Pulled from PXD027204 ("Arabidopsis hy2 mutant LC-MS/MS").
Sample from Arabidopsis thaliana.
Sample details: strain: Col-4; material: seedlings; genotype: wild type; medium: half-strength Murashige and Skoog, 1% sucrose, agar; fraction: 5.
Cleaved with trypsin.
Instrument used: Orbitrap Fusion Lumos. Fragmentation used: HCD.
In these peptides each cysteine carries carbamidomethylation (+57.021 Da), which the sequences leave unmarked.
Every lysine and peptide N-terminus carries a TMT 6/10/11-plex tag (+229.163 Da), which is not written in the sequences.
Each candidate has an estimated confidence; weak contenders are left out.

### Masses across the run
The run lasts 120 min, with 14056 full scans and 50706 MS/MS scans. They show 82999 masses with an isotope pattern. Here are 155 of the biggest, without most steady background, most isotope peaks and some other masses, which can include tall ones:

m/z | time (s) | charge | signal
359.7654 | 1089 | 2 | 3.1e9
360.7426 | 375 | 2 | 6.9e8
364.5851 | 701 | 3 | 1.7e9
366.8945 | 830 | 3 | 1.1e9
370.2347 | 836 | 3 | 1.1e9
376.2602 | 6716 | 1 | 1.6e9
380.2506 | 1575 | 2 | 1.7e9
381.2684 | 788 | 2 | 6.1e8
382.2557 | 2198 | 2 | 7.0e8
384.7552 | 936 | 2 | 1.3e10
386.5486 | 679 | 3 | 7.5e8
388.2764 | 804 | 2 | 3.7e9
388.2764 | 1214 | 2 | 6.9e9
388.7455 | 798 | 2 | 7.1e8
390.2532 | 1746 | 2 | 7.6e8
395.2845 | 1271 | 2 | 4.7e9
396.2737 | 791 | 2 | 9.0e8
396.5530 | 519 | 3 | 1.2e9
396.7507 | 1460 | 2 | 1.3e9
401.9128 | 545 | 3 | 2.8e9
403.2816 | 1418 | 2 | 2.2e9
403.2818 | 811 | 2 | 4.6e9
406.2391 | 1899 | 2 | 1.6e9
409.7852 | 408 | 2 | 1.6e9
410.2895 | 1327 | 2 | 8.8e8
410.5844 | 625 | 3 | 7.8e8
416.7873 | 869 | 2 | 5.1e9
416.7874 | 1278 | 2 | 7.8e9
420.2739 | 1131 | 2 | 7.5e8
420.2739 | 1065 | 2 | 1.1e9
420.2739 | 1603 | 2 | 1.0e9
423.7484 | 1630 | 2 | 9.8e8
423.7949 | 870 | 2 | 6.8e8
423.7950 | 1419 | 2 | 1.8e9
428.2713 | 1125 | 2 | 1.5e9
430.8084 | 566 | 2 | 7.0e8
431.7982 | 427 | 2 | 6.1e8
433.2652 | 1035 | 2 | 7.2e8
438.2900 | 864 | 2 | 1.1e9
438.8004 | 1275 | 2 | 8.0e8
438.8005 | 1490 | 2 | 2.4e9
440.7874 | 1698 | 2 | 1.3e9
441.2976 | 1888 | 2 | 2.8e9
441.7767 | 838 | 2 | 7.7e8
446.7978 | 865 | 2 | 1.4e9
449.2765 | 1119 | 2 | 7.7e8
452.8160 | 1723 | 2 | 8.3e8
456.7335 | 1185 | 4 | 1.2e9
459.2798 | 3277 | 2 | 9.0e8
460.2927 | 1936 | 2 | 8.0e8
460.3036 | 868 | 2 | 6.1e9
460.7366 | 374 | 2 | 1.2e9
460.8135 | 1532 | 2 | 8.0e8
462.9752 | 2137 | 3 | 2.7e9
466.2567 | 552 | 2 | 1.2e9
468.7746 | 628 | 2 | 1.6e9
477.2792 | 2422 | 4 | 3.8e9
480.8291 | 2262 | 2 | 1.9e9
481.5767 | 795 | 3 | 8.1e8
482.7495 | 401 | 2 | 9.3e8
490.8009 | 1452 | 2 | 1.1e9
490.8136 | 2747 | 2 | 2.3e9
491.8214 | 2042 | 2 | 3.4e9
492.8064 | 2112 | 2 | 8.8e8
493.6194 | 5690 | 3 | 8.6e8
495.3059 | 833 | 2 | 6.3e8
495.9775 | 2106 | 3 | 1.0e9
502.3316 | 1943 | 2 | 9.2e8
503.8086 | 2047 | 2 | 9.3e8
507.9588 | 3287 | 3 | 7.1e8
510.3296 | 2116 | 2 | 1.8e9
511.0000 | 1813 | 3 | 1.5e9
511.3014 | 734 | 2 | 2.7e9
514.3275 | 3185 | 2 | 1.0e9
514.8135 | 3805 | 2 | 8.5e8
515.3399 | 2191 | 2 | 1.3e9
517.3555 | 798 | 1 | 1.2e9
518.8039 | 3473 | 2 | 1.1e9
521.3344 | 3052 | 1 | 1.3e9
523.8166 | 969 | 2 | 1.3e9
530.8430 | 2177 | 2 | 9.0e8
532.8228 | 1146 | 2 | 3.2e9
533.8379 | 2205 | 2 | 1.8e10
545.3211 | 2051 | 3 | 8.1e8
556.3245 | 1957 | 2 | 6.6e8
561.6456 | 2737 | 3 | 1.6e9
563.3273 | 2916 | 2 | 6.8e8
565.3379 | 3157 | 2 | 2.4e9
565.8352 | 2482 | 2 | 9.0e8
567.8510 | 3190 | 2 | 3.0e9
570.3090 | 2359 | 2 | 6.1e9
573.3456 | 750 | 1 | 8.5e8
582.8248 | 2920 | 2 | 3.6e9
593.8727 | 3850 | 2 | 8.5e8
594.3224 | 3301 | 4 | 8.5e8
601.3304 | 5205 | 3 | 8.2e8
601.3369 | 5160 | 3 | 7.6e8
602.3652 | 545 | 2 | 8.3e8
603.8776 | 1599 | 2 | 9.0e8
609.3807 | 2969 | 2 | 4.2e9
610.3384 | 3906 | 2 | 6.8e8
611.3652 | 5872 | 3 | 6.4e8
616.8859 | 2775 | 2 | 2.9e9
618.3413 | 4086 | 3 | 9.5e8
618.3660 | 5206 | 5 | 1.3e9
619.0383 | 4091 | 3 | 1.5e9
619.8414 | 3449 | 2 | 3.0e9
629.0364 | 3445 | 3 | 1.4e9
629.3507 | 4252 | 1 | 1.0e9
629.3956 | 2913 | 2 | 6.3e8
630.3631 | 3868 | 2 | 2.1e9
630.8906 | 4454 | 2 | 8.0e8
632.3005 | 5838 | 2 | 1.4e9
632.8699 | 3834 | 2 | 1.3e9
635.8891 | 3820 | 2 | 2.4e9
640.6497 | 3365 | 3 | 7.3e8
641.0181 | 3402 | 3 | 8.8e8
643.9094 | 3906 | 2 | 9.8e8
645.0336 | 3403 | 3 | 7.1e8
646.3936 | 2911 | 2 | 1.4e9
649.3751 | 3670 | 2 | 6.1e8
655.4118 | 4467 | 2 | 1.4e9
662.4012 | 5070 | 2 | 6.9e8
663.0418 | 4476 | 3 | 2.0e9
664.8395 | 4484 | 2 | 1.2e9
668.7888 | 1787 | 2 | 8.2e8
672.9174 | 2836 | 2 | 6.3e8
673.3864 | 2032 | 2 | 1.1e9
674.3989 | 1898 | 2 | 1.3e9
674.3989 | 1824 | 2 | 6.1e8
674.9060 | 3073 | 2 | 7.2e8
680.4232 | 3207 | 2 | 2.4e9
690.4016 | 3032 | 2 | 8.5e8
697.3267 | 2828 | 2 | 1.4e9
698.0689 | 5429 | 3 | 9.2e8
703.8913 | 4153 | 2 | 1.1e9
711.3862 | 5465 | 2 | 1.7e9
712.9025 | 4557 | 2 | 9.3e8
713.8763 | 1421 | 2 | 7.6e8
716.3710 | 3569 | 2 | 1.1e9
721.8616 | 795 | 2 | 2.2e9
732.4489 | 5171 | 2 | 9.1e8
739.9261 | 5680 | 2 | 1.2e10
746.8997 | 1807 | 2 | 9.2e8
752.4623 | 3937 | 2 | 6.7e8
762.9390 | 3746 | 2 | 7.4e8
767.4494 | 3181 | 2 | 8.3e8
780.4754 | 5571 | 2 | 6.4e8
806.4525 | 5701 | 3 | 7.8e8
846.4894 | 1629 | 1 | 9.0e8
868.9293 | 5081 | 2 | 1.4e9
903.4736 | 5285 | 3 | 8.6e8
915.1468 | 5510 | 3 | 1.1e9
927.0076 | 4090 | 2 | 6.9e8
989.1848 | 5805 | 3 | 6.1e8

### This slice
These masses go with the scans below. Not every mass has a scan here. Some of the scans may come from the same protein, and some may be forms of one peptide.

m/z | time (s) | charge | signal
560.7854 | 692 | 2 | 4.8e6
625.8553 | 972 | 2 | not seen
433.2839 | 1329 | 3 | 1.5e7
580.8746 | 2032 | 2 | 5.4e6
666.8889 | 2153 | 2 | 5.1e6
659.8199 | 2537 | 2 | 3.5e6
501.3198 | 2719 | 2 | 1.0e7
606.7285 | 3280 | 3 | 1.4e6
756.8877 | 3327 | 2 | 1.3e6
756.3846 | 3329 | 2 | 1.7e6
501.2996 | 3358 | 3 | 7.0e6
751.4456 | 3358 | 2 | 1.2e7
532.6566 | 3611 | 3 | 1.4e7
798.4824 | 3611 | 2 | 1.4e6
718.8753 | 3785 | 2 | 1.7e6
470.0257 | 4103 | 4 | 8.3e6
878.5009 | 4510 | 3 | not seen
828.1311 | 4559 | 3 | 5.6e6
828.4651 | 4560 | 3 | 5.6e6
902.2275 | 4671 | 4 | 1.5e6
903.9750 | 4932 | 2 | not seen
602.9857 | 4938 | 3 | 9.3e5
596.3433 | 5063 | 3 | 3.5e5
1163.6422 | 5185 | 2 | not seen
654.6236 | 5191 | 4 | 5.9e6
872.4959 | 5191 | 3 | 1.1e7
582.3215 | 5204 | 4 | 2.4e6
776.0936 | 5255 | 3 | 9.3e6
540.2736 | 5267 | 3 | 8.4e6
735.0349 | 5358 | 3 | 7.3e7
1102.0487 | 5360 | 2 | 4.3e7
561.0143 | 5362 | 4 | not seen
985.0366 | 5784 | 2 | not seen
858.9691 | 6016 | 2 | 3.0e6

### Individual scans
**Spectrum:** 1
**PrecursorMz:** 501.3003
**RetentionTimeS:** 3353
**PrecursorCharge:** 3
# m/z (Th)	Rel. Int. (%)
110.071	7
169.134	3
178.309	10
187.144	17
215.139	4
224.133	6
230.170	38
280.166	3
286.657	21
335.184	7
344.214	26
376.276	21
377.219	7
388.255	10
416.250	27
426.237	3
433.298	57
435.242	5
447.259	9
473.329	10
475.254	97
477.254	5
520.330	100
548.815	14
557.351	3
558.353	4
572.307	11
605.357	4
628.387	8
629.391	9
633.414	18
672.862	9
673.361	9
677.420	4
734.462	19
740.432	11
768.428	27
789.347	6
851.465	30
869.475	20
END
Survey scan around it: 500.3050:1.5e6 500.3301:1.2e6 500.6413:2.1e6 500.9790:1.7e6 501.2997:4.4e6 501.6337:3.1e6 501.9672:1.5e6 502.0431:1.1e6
Peptide call: NMPPVTISGK
Est. probability: 0.99
From: Monocopper oxidase-like protein SKU5 (SKU5, Q9SU40)
Explained peaks:
int TI-28	187.144
int TI	215.139
cleaved tag	230.170
b_1	344.214
y_1	376.276
y_2	433.298
a_2	447.259
b_2	475.254
y_3	520.330
b_3	572.307
y_4	633.414
y_5	734.462
a_5	740.432
b_5	768.428
b_6-18	851.465
b_6	869.475

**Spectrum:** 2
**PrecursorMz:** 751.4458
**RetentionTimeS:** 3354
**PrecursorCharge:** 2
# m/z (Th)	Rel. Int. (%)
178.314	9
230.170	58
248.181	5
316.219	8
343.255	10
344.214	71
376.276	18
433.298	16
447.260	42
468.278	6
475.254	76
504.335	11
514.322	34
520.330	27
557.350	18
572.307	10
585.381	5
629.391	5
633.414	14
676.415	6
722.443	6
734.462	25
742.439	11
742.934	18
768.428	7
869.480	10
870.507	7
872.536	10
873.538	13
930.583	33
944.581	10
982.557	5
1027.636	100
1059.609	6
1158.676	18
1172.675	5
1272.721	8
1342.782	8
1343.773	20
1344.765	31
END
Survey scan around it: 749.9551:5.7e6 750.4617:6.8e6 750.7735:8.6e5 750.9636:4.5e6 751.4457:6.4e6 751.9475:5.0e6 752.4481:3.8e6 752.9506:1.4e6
Same neutral mass as scan 1, at another charge and at about the same time. The peaks in common include that scan's b_3, b_5, b_6, y_1, y_2, y_3, y_4 and y_5.
Peptide call: NMPPVTISGK
Est. probability: 0.99
From: Monocopper oxidase-like protein SKU5 (SKU5, Q9SU40)
Explained peaks:
cleaved tag	230.170
a_1	316.219
b_1	344.214
y_1	376.276
y_2	433.298
a_2	447.260
b_2	475.254
y_8^2+	514.322
y_3	520.330
b_3	572.307
y_4	633.414
y_5	734.462
precursor-18^2+	742.439
precursor-17^2+	742.934
b_5	768.428
b_6	869.480
y_7	930.583
b_7	982.557
y_8	1027.636
y_9	1158.676

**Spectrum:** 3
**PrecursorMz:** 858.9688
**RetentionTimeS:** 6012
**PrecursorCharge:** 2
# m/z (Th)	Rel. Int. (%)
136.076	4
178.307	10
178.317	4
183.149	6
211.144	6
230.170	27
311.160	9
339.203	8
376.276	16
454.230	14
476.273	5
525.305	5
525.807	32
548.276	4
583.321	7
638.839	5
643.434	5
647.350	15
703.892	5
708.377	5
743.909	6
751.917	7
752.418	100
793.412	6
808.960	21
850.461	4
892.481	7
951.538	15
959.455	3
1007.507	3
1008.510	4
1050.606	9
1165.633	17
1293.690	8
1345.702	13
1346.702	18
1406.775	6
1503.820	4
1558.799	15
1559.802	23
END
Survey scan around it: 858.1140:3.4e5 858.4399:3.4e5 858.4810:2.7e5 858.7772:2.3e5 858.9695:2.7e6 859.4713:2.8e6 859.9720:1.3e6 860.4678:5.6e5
Peptide call: unidentified

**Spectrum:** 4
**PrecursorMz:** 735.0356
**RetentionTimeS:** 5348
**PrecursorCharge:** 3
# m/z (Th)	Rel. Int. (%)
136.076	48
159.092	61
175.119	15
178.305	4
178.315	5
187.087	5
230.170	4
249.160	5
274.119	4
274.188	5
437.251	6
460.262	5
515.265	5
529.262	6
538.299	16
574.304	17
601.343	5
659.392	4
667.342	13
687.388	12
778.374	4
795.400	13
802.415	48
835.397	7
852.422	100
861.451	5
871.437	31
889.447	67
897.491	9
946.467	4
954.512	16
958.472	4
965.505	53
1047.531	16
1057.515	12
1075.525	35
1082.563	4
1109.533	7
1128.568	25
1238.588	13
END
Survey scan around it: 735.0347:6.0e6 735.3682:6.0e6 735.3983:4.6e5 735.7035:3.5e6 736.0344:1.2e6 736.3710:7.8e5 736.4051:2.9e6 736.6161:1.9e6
Peptide call: TENLDSWYLGQETYVR
Est. probability: 0.99
From: Monocopper oxidase-like protein SKU5 (SKU5, Q9SU40)
Explained peaks:
imm Y	136.076
imm W	159.092
y_1	175.119
cleaved tag	230.170
int SW	274.119
y_2	274.188
y_3	437.251
b_2	460.262
y_4	538.299
b_3	574.304
a_4	659.392
y_5	667.342
b_4	687.388
y_6-17	778.374
y_6	795.400
b_5	802.415
y_7-17	835.397
y_7	852.422
a_6	861.451
b_6-18	871.437
b_6	889.447
y_8	965.505
a_7	1047.531
b_7-18	1057.515
b_7	1075.525
y_9	1128.568
b_8	1238.588

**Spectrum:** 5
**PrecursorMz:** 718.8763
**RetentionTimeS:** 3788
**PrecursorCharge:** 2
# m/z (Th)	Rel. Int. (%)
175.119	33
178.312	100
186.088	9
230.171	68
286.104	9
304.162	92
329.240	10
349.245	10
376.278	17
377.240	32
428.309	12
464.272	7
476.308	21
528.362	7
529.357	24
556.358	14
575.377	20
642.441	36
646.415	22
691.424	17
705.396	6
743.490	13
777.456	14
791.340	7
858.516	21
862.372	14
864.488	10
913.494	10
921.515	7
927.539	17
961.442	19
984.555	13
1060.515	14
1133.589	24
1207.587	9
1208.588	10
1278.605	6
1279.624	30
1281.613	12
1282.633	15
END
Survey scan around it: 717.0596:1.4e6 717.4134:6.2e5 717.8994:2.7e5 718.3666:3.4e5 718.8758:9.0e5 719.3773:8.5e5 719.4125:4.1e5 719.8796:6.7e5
Peptide call: FVVAMSGPDER
Est. probability: 0.99
From: EH domain-containing protein 2 (EHD2, B3LF48)
Explained peaks:
y_1	175.119
cleaved tag	230.171
y_2	304.162
a_1	349.245
b_1	377.240
b_2	476.308
b_3	575.377
b_4	646.415
b_5	777.456
y_7	791.340
y_8	862.372
b_6	864.488
b_7	921.515
y_9	961.442
y_10	1060.515
b_9	1133.589

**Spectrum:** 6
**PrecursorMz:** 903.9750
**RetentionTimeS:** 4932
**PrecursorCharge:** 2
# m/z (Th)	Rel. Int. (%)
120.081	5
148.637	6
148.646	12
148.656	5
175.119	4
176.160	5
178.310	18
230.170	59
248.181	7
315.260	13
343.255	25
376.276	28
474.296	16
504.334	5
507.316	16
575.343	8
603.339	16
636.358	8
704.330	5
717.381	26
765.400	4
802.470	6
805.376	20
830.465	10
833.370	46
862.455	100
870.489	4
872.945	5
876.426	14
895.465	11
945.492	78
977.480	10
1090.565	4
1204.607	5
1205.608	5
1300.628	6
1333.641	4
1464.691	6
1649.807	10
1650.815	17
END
Peptide call: LMENIDPEEMK
Est. probability: 0.99
From: ER membrane protein complex subunit 7 homolog (At4g32130, Q8VY97)
Explained peaks:
cleaved tag	230.170
a_1	315.260
b_1	343.255
y_1	376.276
b_2	474.296
y_2	507.316
a_3	575.343
b_3	603.339
y_3	636.358
b_4	717.381
y_4	765.400
a_5	802.470
b_5	830.465
y_5	862.455
precursor-17^2+	895.465
b_6	945.492
y_6	977.480
y_7	1090.565
y_8	1204.607
y_8 isotope	1205.608
b_9	1300.628
y_9	1333.641
y_10	1464.691

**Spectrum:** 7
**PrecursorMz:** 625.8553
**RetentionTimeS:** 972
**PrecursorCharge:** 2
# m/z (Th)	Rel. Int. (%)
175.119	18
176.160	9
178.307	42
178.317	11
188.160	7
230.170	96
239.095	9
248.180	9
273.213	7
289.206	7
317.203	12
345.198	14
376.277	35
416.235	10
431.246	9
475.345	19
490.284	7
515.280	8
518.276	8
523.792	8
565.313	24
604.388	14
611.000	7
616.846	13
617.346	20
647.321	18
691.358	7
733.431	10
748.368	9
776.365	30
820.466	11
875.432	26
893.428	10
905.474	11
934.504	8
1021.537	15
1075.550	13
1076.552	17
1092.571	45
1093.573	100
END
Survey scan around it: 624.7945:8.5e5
Peptide call: SNSEEVK
Est. probability: 0.99
From: Glutathione S-transferase U7 (GSTU7, Q9ZW24)
Explained peaks:
cleaved tag	230.170
a_1	289.206
b_1	317.203
y_1	376.277
b_2	431.246
y_2	475.345
a_3	490.284
b_3	518.276
y_3	604.388
precursor-18^2+	616.846
precursor-17^2+	617.346
b_4	647.321
y_4	733.431
a_5	748.368
b_5	776.365
y_5	820.466
b_6	875.432
y_6	934.504

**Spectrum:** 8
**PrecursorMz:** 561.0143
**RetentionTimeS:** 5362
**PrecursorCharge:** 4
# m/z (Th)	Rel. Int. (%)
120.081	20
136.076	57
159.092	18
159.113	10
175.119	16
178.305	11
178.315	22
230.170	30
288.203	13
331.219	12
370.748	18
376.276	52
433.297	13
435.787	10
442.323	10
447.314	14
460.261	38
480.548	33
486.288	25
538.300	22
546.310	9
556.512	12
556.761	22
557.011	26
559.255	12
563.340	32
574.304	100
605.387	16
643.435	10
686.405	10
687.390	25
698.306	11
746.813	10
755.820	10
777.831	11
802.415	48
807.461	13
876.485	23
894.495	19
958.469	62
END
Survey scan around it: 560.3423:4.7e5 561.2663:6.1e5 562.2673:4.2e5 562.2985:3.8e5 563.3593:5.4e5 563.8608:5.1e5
Peptide call: TENLDSWYLGQETYVR with a calcium ion in place of two protons (+37.947 Da) (unlocalised)
Est. probability: 0.40
From: Monocopper oxidase-like protein SKU5 (SKU5, Q9SU40), if the peptide is right
Explained peaks:
imm Y	136.076
imm W	159.092
y_1	175.119
cleaved tag	230.170
b_1	331.219
b_2	460.261
y_4	538.300
a_3	546.310
precursor-18^4+	556.512
precursor-17^4+	556.761
precursor-17^4+ isotope	557.011
b_3	574.304
b_4	687.390
y_12^2+	777.831
b_5	802.415

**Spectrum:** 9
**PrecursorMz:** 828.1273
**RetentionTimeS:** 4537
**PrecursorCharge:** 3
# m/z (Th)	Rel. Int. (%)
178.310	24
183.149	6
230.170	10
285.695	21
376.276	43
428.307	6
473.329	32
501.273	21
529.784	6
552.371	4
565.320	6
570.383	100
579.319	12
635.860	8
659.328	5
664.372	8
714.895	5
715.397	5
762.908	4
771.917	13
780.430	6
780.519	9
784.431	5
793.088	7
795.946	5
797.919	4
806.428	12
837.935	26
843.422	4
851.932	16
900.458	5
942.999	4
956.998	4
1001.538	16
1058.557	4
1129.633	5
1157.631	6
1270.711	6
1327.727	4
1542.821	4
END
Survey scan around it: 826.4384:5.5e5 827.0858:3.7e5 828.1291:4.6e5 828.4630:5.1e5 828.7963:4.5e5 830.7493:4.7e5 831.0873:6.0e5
Peptide call: RVSWQDGVLGTNCPIPPK
Est. probability: 0.99
From: Monocopper oxidase-like protein SKU5 (SKU5, Q9SU40)
Explained peaks:
cleaved tag	230.170
y_3^2+	285.695
y_1	376.276
y_2	473.329
b_6^2+	501.273
b_7^2+	529.784
y_3-18	552.371
y_3	570.383
b_8^2+	579.319
b_9^2+	635.860
b_10^2+	664.372
b_11^2+	714.895
b_11^2+ isotope	715.397
b_12-18^2+	762.908
b_12^2+	771.917
y_5	780.519
b_13-17^2+	843.422
b_13^2+	851.932
b_14^2+	900.458
b_15^2+	956.998
b_6	1001.538
b_7	1058.557
a_8	1129.633
b_8	1157.631
b_9	1270.711
b_10	1327.727
b_12	1542.821

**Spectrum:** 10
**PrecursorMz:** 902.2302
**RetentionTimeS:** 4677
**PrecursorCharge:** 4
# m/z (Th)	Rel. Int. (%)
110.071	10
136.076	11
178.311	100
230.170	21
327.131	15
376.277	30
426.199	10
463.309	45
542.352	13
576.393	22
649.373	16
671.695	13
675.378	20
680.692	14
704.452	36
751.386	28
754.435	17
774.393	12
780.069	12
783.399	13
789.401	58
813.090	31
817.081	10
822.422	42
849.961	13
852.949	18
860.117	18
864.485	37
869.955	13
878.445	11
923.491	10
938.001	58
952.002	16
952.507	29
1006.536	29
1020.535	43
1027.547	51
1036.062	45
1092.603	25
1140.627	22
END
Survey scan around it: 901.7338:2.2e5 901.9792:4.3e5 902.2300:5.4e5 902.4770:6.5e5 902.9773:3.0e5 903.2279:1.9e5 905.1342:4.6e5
Peptide call: VVNPDENNKTEFGHPDNVLYCGALSK as its M+1 isotope
Est. probability: 0.85
From: Monocopper oxidase-like protein SKU5 (SKU5, Q9SU40)
Explained peaks:
imm H	110.071
imm Y	136.076
cleaved tag	230.170
int NPD	327.131
y_1	376.277
int VNPD	426.199
y_2	463.309
b_3	542.352
y_3	576.393
b_14^3+	680.692
y_5	704.452
b_16^3+	751.386
b_5	754.435
b_17^3+	789.401
b_18^3+	822.422
b_11^2+	849.961
b_19^3+	860.117
y_6	864.485
b_12^2+	923.491
b_13^2+	952.002
b_13^2+ isotope	952.507
b_14^2+	1020.535
y_7	1027.547
y_8	1140.627

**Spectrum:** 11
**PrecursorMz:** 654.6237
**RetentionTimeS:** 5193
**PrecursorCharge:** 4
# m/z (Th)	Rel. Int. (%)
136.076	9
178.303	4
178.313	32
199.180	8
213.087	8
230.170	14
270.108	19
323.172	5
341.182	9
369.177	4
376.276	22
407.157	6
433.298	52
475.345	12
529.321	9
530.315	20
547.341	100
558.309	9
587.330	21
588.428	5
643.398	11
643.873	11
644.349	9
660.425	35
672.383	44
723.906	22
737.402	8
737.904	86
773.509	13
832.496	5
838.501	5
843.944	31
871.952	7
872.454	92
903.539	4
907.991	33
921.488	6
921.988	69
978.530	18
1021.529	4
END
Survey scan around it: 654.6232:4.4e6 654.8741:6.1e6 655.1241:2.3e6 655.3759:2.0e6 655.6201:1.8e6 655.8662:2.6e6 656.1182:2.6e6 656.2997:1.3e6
Peptide call: ALDDGKDLGMPDGVLINGK
Est. probability: 0.99
From: Monocopper oxidase-like protein SKU5 (SKU5, Q9SU40)
Explained peaks:
int PD	213.087
cleaved tag	230.170
int PDG	270.108
int PDGV	369.177
y_1	376.276
y_2	433.298
b_3	529.321
y_3-17	530.315
y_3	547.341
b_7^2+	587.330
y_4-17	643.398
b_8^2+	643.873
b_4	644.349
y_4	660.425
b_9^2+	672.383
b_10^2+	737.904
y_5	773.509
b_12^2+	843.944
b_13^2+	872.454
b_14^2+	921.988
b_15^2+	978.530

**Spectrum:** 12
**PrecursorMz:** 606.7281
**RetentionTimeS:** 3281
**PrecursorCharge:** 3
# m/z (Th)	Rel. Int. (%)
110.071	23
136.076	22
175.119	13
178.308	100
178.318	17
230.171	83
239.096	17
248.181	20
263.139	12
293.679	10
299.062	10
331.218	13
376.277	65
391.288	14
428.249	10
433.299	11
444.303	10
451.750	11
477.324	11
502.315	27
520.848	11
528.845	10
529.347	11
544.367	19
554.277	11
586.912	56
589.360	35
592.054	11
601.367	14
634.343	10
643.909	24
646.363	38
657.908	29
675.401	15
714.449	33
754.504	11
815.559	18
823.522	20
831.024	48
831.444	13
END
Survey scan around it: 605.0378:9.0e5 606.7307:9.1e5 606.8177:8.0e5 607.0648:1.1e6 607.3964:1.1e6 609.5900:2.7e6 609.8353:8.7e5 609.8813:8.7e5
Peptide call: not identified

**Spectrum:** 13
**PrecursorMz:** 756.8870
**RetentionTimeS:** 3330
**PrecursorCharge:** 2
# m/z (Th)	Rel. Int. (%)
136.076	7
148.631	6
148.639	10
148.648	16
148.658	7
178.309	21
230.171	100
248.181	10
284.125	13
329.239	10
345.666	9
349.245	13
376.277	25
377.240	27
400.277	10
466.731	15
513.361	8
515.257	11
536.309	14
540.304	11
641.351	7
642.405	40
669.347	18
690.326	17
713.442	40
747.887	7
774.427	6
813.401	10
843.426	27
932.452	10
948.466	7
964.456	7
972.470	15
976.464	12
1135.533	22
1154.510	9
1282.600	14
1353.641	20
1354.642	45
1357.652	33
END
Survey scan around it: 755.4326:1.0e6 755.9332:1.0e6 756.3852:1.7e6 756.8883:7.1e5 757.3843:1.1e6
Peptide call: FYESGYCK as its M+1 isotope
Est. probability: 0.99
From: Zinc finger CCCH domain-containing protein 44 (At3g51120, Q9SD34)
Explained peaks:
imm Y	136.076
cleaved tag	230.171
a_1	349.245
y_1	376.277
b_1	377.240
y_2	536.309
b_2	540.304
a_3	641.351
b_3	669.347
b_5	813.401
y_5	843.426
a_6	948.466
y_6	972.470
b_6	976.464
y_7	1135.533

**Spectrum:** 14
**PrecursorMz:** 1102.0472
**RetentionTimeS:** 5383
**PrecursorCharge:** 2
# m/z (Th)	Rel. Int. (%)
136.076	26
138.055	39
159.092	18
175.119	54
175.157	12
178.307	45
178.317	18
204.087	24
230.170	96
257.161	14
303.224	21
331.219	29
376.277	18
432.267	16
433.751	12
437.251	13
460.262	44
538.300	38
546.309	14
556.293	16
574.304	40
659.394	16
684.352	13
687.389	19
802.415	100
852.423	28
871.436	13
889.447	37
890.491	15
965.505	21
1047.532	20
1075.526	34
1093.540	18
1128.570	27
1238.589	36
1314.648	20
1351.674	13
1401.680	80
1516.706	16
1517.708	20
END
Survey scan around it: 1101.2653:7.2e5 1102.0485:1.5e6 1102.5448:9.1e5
The same neutral mass as scan 4, in a different charge state. The peaks in common include scan 4's b_7, b_8, y_1, y_3, y_4, y_7, y_8 and y_9.
Peptide call: TENLDSWYLGQETYVR
Est. probability: 0.99
From: Monocopper oxidase-like protein SKU5 (SKU5, Q9SU40)
Explained peaks:
imm Y	136.076
imm W	159.092
y_1	175.119
cleaved tag	230.170
y_2-17	257.161
a_1	303.224
b_1	331.219
a_2	432.267
y_3	437.251
b_2	460.262
y_4	538.300
a_3	546.309
b_3-18	556.293
b_3	574.304
a_4	659.394
b_4	687.389
b_5	802.415
y_7	852.423
b_6-18	871.436
b_6	889.447
y_8	965.505
a_7	1047.532
b_7	1075.526
precursor-17^2+	1093.540
y_9	1128.570
b_8	1238.589
y_10	1314.648
b_9	1351.674
y_11	1401.680
y_12	1516.706
y_12 isotope	1517.708

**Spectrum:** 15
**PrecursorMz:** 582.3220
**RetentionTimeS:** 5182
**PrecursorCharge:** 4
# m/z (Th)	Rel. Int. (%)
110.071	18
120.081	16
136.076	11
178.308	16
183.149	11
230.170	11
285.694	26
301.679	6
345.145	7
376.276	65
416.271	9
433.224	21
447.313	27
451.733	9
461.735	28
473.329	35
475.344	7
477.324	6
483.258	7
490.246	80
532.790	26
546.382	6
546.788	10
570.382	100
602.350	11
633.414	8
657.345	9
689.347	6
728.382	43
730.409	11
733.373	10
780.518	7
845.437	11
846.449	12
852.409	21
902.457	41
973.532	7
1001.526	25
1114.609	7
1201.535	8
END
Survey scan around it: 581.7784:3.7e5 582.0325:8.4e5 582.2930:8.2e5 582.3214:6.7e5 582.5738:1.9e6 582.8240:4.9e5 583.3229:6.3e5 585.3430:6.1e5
Compared with scan 9, this peptide measures about 156.10 Da lighter. Shared peaks include scan 9's y_1, y_2, y_3, y_3^2+ and y_5. Shifted by that mass: that scan's b_6 to 845.437 (b_5 here), b_7 to 902.457 (b_6 here), b_8 to 1001.526 (b_7 here), b_9 to 1114.609 (b_8 here).
Peptide call: VSWQDGVLGTNCPIPPK
Est. probability: 0.99
From: Monocopper oxidase-like protein SKU5 (SKU5, Q9SU40)
Explained peaks:
cleaved tag	230.170
y_3^2+	285.694
y_1	376.276
b_2	416.271
y_2	473.329
y_3	570.382
b_3	602.350
b_4	730.409
y_5	780.518
b_5	845.437
b_6	902.457
a_7	973.532
b_7	1001.526
b_8	1114.609

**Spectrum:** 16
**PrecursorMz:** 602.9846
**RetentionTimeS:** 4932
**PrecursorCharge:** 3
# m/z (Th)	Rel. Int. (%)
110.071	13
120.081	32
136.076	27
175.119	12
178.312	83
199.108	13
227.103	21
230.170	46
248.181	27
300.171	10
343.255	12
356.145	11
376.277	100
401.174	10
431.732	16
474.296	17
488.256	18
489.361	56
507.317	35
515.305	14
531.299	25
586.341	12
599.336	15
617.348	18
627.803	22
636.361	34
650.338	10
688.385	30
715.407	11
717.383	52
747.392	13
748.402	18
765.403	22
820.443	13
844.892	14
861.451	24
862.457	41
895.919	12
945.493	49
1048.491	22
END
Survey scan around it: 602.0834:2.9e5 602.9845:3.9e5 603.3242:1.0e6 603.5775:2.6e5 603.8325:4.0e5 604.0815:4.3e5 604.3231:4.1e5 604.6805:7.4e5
Same neutral mass as scan 6, at another charge and at about the same time. Shared peaks include that scan's b_2, b_4, b_6, y_1, y_2, y_3, y_4 and y_5.
Peptide call: LMENIDPEEMK
Est. probability: 0.99
From: ER membrane protein complex subunit 7 homolog (At4g32130, Q8VY97)
Explained peaks:
cleaved tag	230.170
b_1	343.255
int PEE	356.145
y_1	376.277
y_5^2+	431.732
b_2	474.296
y_2	507.317
y_3	636.361
b_4	717.383
y_4-18	747.392
y_4	765.403
y_5	862.457
b_6	945.493

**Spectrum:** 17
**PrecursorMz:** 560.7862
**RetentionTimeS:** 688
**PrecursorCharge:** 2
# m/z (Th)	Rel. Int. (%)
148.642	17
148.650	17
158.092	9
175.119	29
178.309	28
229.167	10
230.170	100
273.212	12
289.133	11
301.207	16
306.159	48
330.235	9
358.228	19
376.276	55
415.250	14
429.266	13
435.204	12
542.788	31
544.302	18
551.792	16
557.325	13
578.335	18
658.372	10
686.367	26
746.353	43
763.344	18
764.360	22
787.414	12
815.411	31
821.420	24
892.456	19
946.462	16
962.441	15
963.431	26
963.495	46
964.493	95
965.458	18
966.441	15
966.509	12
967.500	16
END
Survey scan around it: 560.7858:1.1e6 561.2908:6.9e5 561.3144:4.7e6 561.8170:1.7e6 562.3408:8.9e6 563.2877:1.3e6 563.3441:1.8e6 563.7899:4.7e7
Peptide call: QAQEEMR
Est. probability: 0.99
From: a variant or close relative of ER membrane protein complex subunit 7 homolog (At4g32130, Q8VY97)
Explained peaks:
y_1-17	158.092
y_1	175.119
cleaved tag	230.170
y_2-17	289.133
y_2	306.159
a_1	330.235
b_1	358.228
b_2	429.266
y_3	435.204
b_3	557.325
a_4	658.372
b_4	686.367
y_6	763.344
a_5	787.414
b_5	815.411

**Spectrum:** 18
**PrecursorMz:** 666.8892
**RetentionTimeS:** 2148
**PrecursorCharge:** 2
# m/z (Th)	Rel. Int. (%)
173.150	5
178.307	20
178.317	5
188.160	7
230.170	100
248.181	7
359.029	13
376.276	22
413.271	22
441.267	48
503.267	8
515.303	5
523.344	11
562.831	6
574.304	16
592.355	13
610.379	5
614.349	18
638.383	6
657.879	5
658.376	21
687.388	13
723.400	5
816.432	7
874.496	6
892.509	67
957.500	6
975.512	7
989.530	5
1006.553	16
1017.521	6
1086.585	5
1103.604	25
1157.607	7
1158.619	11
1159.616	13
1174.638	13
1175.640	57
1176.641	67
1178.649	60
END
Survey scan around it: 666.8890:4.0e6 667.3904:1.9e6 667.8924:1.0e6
Peptide call: PNPQGSFK
Est. probability: 0.99
From: Monocopper oxidase-like protein SKU5 (SKU5, Q9SU40)
Explained peaks:
cleaved tag	230.170
y_1	376.276
a_2	413.271
b_2	441.267
y_2	523.344
y_3	610.379
precursor-18^2+	657.879
precursor-17^2+	658.376
b_5	723.400
y_6-18	874.496
y_6	892.509
b_7	957.500
y_7-17	989.530
y_7	1006.553

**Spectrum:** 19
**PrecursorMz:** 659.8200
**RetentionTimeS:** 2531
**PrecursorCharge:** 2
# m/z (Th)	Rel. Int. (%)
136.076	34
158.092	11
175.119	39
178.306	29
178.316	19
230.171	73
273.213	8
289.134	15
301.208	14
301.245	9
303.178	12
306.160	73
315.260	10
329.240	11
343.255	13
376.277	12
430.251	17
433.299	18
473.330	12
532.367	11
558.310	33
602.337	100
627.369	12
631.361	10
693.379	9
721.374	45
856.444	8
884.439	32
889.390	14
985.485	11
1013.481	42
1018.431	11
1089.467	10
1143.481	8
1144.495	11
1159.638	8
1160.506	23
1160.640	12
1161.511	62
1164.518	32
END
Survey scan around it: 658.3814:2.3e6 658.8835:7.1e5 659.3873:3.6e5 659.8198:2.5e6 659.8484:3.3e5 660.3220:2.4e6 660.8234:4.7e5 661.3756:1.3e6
Peptide call: AEQYYEMR
Est. probability: 0.99
From: ER membrane protein complex subunit 7 homolog (At4g32130, Q8VY97)
Explained peaks:
imm Y	136.076
y_1-17	158.092
y_1	175.119
cleaved tag	230.171
a_1	273.213
y_2-17	289.134
b_1	301.208
y_2	306.160
b_2	430.251
b_3	558.310
a_4	693.379
b_4	721.374
a_5	856.444
b_5	884.439
y_6	889.390
a_6	985.485
b_6	1013.481
y_7	1018.431

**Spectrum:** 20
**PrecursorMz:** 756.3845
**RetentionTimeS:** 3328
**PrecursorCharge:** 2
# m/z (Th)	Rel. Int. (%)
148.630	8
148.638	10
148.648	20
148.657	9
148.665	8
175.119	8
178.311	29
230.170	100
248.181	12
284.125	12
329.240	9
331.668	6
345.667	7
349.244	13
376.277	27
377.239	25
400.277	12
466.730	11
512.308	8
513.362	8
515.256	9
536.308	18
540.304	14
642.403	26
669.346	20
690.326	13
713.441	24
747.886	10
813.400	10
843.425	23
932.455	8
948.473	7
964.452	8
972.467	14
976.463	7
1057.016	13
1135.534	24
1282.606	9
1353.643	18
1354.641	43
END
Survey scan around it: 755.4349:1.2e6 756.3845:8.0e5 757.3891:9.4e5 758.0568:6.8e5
Peptide call: FYESGYCK
Est. probability: 0.99
From: Zinc finger CCCH domain-containing protein 44 (At3g51120, Q9SD34)
Explained peaks:
cleaved tag	230.170
a_1	349.244
y_1	376.277
b_1	377.239
a_2	512.308
y_2	536.308
b_2	540.304
b_3	669.346
b_5	813.400
y_5	843.425
a_6	948.473
y_6	972.467
b_6	976.463
y_7	1135.534

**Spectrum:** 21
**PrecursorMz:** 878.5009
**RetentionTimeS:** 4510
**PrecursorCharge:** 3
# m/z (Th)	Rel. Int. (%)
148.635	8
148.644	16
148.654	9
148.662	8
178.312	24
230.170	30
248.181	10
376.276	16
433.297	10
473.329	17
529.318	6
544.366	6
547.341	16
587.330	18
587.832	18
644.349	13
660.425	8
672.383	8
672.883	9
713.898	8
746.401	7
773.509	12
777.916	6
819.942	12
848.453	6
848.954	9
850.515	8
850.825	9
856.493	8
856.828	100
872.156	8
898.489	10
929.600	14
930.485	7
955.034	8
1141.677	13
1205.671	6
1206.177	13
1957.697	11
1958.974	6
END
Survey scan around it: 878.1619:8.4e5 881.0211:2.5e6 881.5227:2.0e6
Peptide call: ALDDGKDLGM[+15.9949]PDGVLINGK as its M+2 isotope
Est. probability: 0.90
From: Monocopper oxidase-like protein SKU5 (SKU5, Q9SU40)
Explained peaks:
cleaved tag	230.170
y_1	376.276
y_2	433.297
b_3	529.318
y_3	547.341
b_7^2+	587.330
b_7^2+ isotope	587.832
b_4	644.349
y_4	660.425
b_9^2+	672.383
b_9^2+ isotope	672.883
y_5	773.509
precursor-64^3+	856.493
precursor-64^3+ isotope	856.828
precursor-17^3+	872.156
y_7	929.600
y_9	1141.677

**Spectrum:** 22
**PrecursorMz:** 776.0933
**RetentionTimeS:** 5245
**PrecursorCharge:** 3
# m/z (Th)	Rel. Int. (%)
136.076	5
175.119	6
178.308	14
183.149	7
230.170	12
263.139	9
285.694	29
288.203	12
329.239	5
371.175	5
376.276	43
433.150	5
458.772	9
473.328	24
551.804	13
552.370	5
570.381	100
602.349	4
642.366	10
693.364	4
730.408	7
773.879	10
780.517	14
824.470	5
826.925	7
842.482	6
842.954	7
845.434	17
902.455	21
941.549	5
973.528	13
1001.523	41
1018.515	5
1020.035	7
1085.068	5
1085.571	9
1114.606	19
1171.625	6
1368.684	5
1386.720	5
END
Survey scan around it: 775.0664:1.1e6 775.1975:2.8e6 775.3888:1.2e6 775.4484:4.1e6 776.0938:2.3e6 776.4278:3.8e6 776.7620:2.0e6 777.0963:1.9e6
The same neutral mass as scan 15, in a different charge state. Shared peaks include scan 15's b_6, b_7, b_8, y_1, y_2, y_3, y_3^2+ and y_5.
Peptide call: VSWQDGVLGTNCPIPPK
Est. probability: 0.99
From: Monocopper oxidase-like protein SKU5 (SKU5, Q9SU40)
Explained peaks:
cleaved tag	230.170
y_3^2+	285.694
b_1	329.239
int CPI	371.175
y_1	376.276
int GTNC	433.150
y_2	473.328
y_3-18	552.370
y_3	570.381
b_3	602.349
b_4	730.408
y_5	780.517
b_5	845.434
b_6	902.455
a_7	973.528
b_7	1001.523
b_8	1114.606
b_9	1171.625
b_11	1386.720

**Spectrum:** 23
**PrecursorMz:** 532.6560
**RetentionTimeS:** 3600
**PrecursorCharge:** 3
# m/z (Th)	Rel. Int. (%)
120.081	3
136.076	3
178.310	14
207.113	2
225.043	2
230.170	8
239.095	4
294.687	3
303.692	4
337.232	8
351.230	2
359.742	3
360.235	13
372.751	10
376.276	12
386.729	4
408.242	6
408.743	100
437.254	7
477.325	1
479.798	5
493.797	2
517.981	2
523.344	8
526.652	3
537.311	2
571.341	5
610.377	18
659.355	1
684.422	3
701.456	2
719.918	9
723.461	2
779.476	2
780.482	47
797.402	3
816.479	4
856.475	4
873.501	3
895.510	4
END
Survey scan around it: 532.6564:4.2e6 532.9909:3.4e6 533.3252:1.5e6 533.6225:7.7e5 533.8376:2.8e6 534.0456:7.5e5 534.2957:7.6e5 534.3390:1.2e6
Peptide call: RTTLN[+0.9840]GISFK
Est. probability: 0.99
From: Monocopper oxidase-like protein SKU5 (SKU5, Q9SU40)
Explained peaks:
imm F	120.081
cleaved tag	230.170
b_3^2+	294.687
b_4^2+	351.230
y_1	376.276
b_5^2+	408.743
b_6^2+	437.254
b_7^2+	493.797
y_2	523.344
precursor-18^3+	526.652
b_8^2+	537.311
b_3-17	571.341
y_3	610.377
b_4-17	684.422
b_4	701.456
y_4	723.461
y_5	780.482
b_5	816.479
b_6-17	856.475
b_6	873.501
y_6	895.510

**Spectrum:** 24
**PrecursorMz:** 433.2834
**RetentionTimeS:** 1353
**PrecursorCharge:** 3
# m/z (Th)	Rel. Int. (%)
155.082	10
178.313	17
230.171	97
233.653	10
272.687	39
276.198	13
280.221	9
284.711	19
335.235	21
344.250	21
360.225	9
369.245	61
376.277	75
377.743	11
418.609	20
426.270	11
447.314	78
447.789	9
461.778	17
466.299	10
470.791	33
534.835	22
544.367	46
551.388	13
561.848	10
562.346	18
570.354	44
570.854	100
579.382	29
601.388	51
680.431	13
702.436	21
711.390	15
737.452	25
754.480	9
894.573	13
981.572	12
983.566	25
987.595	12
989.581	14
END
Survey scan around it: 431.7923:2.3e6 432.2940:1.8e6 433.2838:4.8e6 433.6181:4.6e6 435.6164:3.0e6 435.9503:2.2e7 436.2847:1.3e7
Peptide call: RPLTGPAK
Est. probability: 0.99
From: Monocopper oxidase-like protein SKU5 (SKU5, Q9SU40)
Explained peaks:
int GP	155.082
cleaved tag	230.171
b_2-17^2+	233.653
y_3^2+	272.687
y_1	376.277
b_5^2+	377.743
b_6^2+	426.270
y_2	447.314
y_7-18^2+	447.789
b_2-17	466.299
y_3	544.367
b_3-17	579.382
y_4	601.388
b_4-17	680.431
y_5	702.436
b_5-17	737.452
b_5	754.480

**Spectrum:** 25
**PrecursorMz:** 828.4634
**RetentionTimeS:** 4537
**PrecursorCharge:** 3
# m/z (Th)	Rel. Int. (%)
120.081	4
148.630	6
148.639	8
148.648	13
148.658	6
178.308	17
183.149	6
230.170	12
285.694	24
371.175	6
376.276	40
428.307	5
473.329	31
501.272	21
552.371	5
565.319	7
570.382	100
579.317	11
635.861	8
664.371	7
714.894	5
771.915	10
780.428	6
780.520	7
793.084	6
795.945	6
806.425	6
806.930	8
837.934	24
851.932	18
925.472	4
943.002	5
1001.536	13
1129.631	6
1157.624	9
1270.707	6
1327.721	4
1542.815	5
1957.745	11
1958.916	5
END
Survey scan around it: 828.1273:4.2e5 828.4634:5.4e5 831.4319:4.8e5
Peptide call: RVSWQDGVLGTNCPIPPK as its M+1 isotope
Est. probability: 0.99
From: Monocopper oxidase-like protein SKU5 (SKU5, Q9SU40)
Explained peaks:
cleaved tag	230.170
y_3^2+	285.694
int CPI	371.175
y_1	376.276
y_2	473.329
b_6^2+	501.272
y_3-18	552.371
y_3	570.382
b_8^2+	579.317
b_9^2+	635.861
b_10^2+	664.371
b_11^2+	714.894
b_12^2+	771.915
y_5	780.520
b_13^2+	851.932
b_6	1001.536
a_8	1129.631
b_8	1157.624
b_9	1270.707
b_10	1327.721
b_12	1542.815

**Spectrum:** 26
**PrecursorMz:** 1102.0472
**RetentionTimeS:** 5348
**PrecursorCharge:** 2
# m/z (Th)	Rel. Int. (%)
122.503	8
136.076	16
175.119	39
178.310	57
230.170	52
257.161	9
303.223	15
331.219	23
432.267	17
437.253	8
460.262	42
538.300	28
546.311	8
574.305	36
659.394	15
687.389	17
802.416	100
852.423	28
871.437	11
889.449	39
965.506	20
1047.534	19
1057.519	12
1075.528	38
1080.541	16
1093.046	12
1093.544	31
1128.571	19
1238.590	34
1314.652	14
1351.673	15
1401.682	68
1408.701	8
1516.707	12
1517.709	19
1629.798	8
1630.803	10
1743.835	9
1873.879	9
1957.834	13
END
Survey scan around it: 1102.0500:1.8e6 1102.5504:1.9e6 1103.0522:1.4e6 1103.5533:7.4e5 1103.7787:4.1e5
The same precursor as scan 14. Recurring here: that scan's y_3, y_4, y_7, y_8, y_9, y_10, y_11 and y_12.
Peptide call: TENLDSWYLGQETYVR
Est. probability: 0.99
From: Monocopper oxidase-like protein SKU5 (SKU5, Q9SU40)
Explained peaks:
imm Y	136.076
y_1	175.119
cleaved tag	230.170
y_2-17	257.161
a_1	303.223
b_1	331.219
a_2	432.267
y_3	437.253
b_2	460.262
y_4	538.300
a_3	546.311
b_3	574.305
a_4	659.394
b_4	687.389
b_5	802.416
y_7	852.423
b_6-18	871.437
b_6	889.449
y_8	965.506
a_7	1047.534
b_7-18	1057.519
b_7	1075.528
precursor-18^2+	1093.046
precursor-17^2+	1093.544
y_9	1128.571
b_8	1238.590
y_10	1314.652
b_9	1351.673
y_11	1401.682
b_10	1408.701
y_12	1516.707
y_12 isotope	1517.709
y_13	1629.798
y_13 isotope	1630.803
y_14	1743.835

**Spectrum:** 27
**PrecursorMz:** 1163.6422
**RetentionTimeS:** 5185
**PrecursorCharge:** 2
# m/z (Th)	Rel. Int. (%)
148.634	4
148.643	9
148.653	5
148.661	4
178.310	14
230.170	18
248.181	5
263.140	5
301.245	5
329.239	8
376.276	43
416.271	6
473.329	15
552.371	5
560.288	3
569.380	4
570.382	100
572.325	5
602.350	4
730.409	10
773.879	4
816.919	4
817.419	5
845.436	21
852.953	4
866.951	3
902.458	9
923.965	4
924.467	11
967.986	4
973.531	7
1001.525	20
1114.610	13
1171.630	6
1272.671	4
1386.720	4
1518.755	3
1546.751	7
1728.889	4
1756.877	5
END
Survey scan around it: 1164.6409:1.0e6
The same neutral mass as scan 15, in a different charge state and at about the same time. The peaks in common include that scan's b_4, b_5, b_6, b_7, b_8, y_1, y_2 and y_3.
Peptide call: VSWQDGVLGTNCPIPPK
Est. probability: 0.99
From: Monocopper oxidase-like protein SKU5 (SKU5, Q9SU40)
Explained peaks:
cleaved tag	230.170
a_1	301.245
b_1	329.239
y_1	376.276
b_2	416.271
y_2	473.329
y_3-18	552.371
y_3	570.382
b_3	602.350
b_4	730.409
b_5	845.436
b_6	902.458
a_7	973.531
b_7	1001.525
b_8	1114.610
b_9	1171.630
b_10	1272.671
b_11	1386.720
a_12	1518.755
b_12	1546.751
a_14	1728.889
b_14	1756.877

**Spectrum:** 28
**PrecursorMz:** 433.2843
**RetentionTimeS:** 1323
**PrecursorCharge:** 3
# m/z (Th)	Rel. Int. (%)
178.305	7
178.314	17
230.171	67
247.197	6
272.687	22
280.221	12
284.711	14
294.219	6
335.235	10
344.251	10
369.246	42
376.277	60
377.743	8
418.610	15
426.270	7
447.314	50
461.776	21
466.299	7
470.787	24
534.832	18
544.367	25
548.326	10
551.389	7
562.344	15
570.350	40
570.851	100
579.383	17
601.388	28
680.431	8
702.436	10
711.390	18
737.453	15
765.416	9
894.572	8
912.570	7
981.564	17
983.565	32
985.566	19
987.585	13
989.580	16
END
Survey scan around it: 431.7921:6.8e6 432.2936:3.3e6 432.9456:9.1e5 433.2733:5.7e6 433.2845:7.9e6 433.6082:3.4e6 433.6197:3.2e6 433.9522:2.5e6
The same precursor as scan 24. Shared peaks include scan 24's b_5^2+, b_6^2+, y_1, y_2, y_3, y_3^2+, y_4 and y_5.
Peptide call: RPLTGPAK
Est. probability: 0.99
From: Monocopper oxidase-like protein SKU5 (SKU5, Q9SU40)
Explained peaks:
cleaved tag	230.171
y_3^2+	272.687
y_1	376.277
b_5^2+	377.743
b_6^2+	426.270
y_2	447.314
b_2-17	466.299
y_3	544.367
b_3-17	579.383
y_4	601.388
b_4-17	680.431
y_5	702.436
b_5-17	737.453
y_7	912.570

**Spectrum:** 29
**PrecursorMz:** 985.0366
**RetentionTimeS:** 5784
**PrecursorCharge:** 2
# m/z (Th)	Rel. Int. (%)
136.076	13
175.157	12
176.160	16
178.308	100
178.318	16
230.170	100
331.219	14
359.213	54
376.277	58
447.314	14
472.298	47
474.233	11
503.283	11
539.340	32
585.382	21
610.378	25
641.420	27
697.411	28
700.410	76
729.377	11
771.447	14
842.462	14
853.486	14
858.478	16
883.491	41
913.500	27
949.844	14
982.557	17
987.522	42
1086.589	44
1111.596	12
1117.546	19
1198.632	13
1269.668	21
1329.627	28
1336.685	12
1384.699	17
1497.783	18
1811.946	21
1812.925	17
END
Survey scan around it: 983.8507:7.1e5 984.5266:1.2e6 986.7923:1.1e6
Peptide call: EILDASEVWSAYK
Est. probability: 0.99
From: DnaJ homolog subfamily C GRV2 (GRV2, F4IVL6)
Explained peaks:
imm Y	136.076
cleaved tag	230.170
a_1	331.219
b_1	359.213
y_1	376.277
b_2	472.298
y_2	539.340
b_3	585.382
y_3	610.378
y_4	697.411
b_4	700.410
b_5	771.447
b_6	858.478
y_5	883.491
y_6	982.557
b_7	987.522
b_8	1086.589
y_7	1111.596
y_8	1198.632
y_9	1269.668
y_10	1384.699
y_11	1497.783

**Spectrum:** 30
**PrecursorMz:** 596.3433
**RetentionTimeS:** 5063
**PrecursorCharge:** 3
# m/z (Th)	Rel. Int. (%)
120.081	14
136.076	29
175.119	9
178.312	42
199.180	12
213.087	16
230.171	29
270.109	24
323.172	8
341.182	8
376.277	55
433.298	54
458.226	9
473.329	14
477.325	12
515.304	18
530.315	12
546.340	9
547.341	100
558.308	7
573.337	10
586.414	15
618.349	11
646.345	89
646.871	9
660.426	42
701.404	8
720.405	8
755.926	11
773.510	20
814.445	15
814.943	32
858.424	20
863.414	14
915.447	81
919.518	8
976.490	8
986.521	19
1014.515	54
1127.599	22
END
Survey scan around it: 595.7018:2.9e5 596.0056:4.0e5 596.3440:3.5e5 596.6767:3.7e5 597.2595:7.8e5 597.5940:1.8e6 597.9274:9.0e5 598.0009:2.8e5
Against scan 11, the neutral mass is about 828.46 Da lighter. Shared peaks include that scan's y_1, y_2, y_3, y_4 and y_5.
Peptide call: DLGMPDGVLINGK
Est. probability: 0.99
From: Monocopper oxidase-like protein SKU5 (SKU5, Q9SU40)
Explained peaks:
int PD	213.087
cleaved tag	230.171
int PDG	270.109
y_1	376.277
y_2	433.298
b_3	515.304
y_3-17	530.315
y_3	547.341
a_4	618.349
b_4	646.345
y_4	660.426
y_5	773.510
b_6	858.424
b_7	915.447
a_8	986.521
b_8	1014.515
b_9	1127.599

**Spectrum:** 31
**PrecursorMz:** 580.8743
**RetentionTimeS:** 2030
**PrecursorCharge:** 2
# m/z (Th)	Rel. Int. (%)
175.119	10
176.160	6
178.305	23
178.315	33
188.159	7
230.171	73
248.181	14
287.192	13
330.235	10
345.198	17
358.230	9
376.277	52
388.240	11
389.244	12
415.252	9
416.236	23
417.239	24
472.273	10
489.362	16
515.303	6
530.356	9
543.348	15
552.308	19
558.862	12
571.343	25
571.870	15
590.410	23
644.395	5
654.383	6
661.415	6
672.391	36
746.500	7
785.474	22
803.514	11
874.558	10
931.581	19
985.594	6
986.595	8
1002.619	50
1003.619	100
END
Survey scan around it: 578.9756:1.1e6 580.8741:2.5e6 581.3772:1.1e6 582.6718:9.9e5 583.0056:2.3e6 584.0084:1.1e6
Peptide call: GAGGVTIK
Est. probability: 0.99
From: Profilin-3 (PRF3, Q9FE63)
Explained peaks:
cleaved tag	230.171
b_1	287.192
a_2	330.235
b_2	358.230
y_1	376.277
b_3	415.252
b_4	472.273
y_2	489.362
a_5	543.348
b_5	571.343
precursor-18^2+	571.870
y_3	590.410
a_6	644.395
b_6-18	654.383
b_6	672.391
y_5	746.500
b_7	785.474
y_6	803.514
y_7	874.558

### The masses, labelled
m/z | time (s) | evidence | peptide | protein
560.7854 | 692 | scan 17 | QAQEEMR | a variant or close relative of At4g32130
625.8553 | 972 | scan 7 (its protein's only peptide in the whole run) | SNSEEVK | GSTU7 (rests on one peptide)
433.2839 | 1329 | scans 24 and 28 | RPLTGPAK | SKU5
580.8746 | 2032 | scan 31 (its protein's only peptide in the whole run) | GAGGVTIK | PRF3 (rests on one peptide)
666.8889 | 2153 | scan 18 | PNPQGSFK | SKU5
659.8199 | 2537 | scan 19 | AEQYYEMR | At4g32130
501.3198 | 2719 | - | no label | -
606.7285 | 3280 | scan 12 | no label | -
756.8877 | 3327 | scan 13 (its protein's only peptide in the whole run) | FYESGYCK as its M+1 isotope | At3g51120 (rests on one peptide)
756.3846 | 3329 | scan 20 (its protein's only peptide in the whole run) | FYESGYCK | At3g51120 (rests on one peptide)
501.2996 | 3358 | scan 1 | NMPPVTISGK | SKU5
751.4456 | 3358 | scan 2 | NMPPVTISGK | SKU5
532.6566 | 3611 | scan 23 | RTTLN[+0.9840]GISFK | SKU5
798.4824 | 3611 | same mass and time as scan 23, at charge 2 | RTTLN[+0.9840]GISFK | SKU5
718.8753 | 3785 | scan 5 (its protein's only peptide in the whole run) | FVVAMSGPDER | EHD2 (rests on one peptide)
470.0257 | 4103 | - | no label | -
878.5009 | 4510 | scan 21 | ALDDGKDLGM[+15.9949]PDGVLINGK as its M+2 isotope | SKU5
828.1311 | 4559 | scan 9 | RVSWQDGVLGTNCPIPPK | SKU5
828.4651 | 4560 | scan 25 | RVSWQDGVLGTNCPIPPK as its M+1 isotope | SKU5
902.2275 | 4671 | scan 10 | VVNPDENNKTEFGHPDNVLYCGALSK as its M+1 isotope | SKU5
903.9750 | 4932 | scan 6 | LMENIDPEEMK | At4g32130
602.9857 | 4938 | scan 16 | LMENIDPEEMK | At4g32130
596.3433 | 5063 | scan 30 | DLGMPDGVLINGK | SKU5
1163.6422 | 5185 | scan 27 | VSWQDGVLGTNCPIPPK | SKU5
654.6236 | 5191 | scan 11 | ALDDGKDLGMPDGVLINGK | SKU5
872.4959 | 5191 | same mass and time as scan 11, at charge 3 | ALDDGKDLGMPDGVLINGK | SKU5
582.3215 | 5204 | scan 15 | VSWQDGVLGTNCPIPPK | SKU5
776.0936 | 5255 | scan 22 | VSWQDGVLGTNCPIPPK | SKU5
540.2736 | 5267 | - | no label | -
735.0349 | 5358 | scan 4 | TENLDSWYLGQETYVR | SKU5
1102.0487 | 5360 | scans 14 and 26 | TENLDSWYLGQETYVR | SKU5
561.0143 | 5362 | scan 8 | TENLDSWYLGQETYVR and a calcium ion in place of two protons (+37.947 Da), position not fixed by the fragments (only a guess) | SKU5, if the peptide is right
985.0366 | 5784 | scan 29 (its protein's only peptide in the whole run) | EILDASEVWSAYK | GRV2 (rests on one peptide)
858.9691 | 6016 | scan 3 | no label | -

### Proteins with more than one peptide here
- Scans 1, 2, 4, 9, 10, 11, 14, 15, 18, 21, 22, 23, 24, 25, 26, 27, 28 and 30: 10 peptides of Monocopper oxidase-like protein SKU5 (SKU5, Q9SU40). These scans cover residues 88-105, 176-194, 350-357, 371-380, 382-391, 416-423 and 511-552 of its 587 residues. Scan 8 may belong here too.
- Scans 6, 16, 17 and 19: 3 peptides of ER membrane protein complex subunit 7 homolog (At4g32130, Q8VY97) or of its close relatives.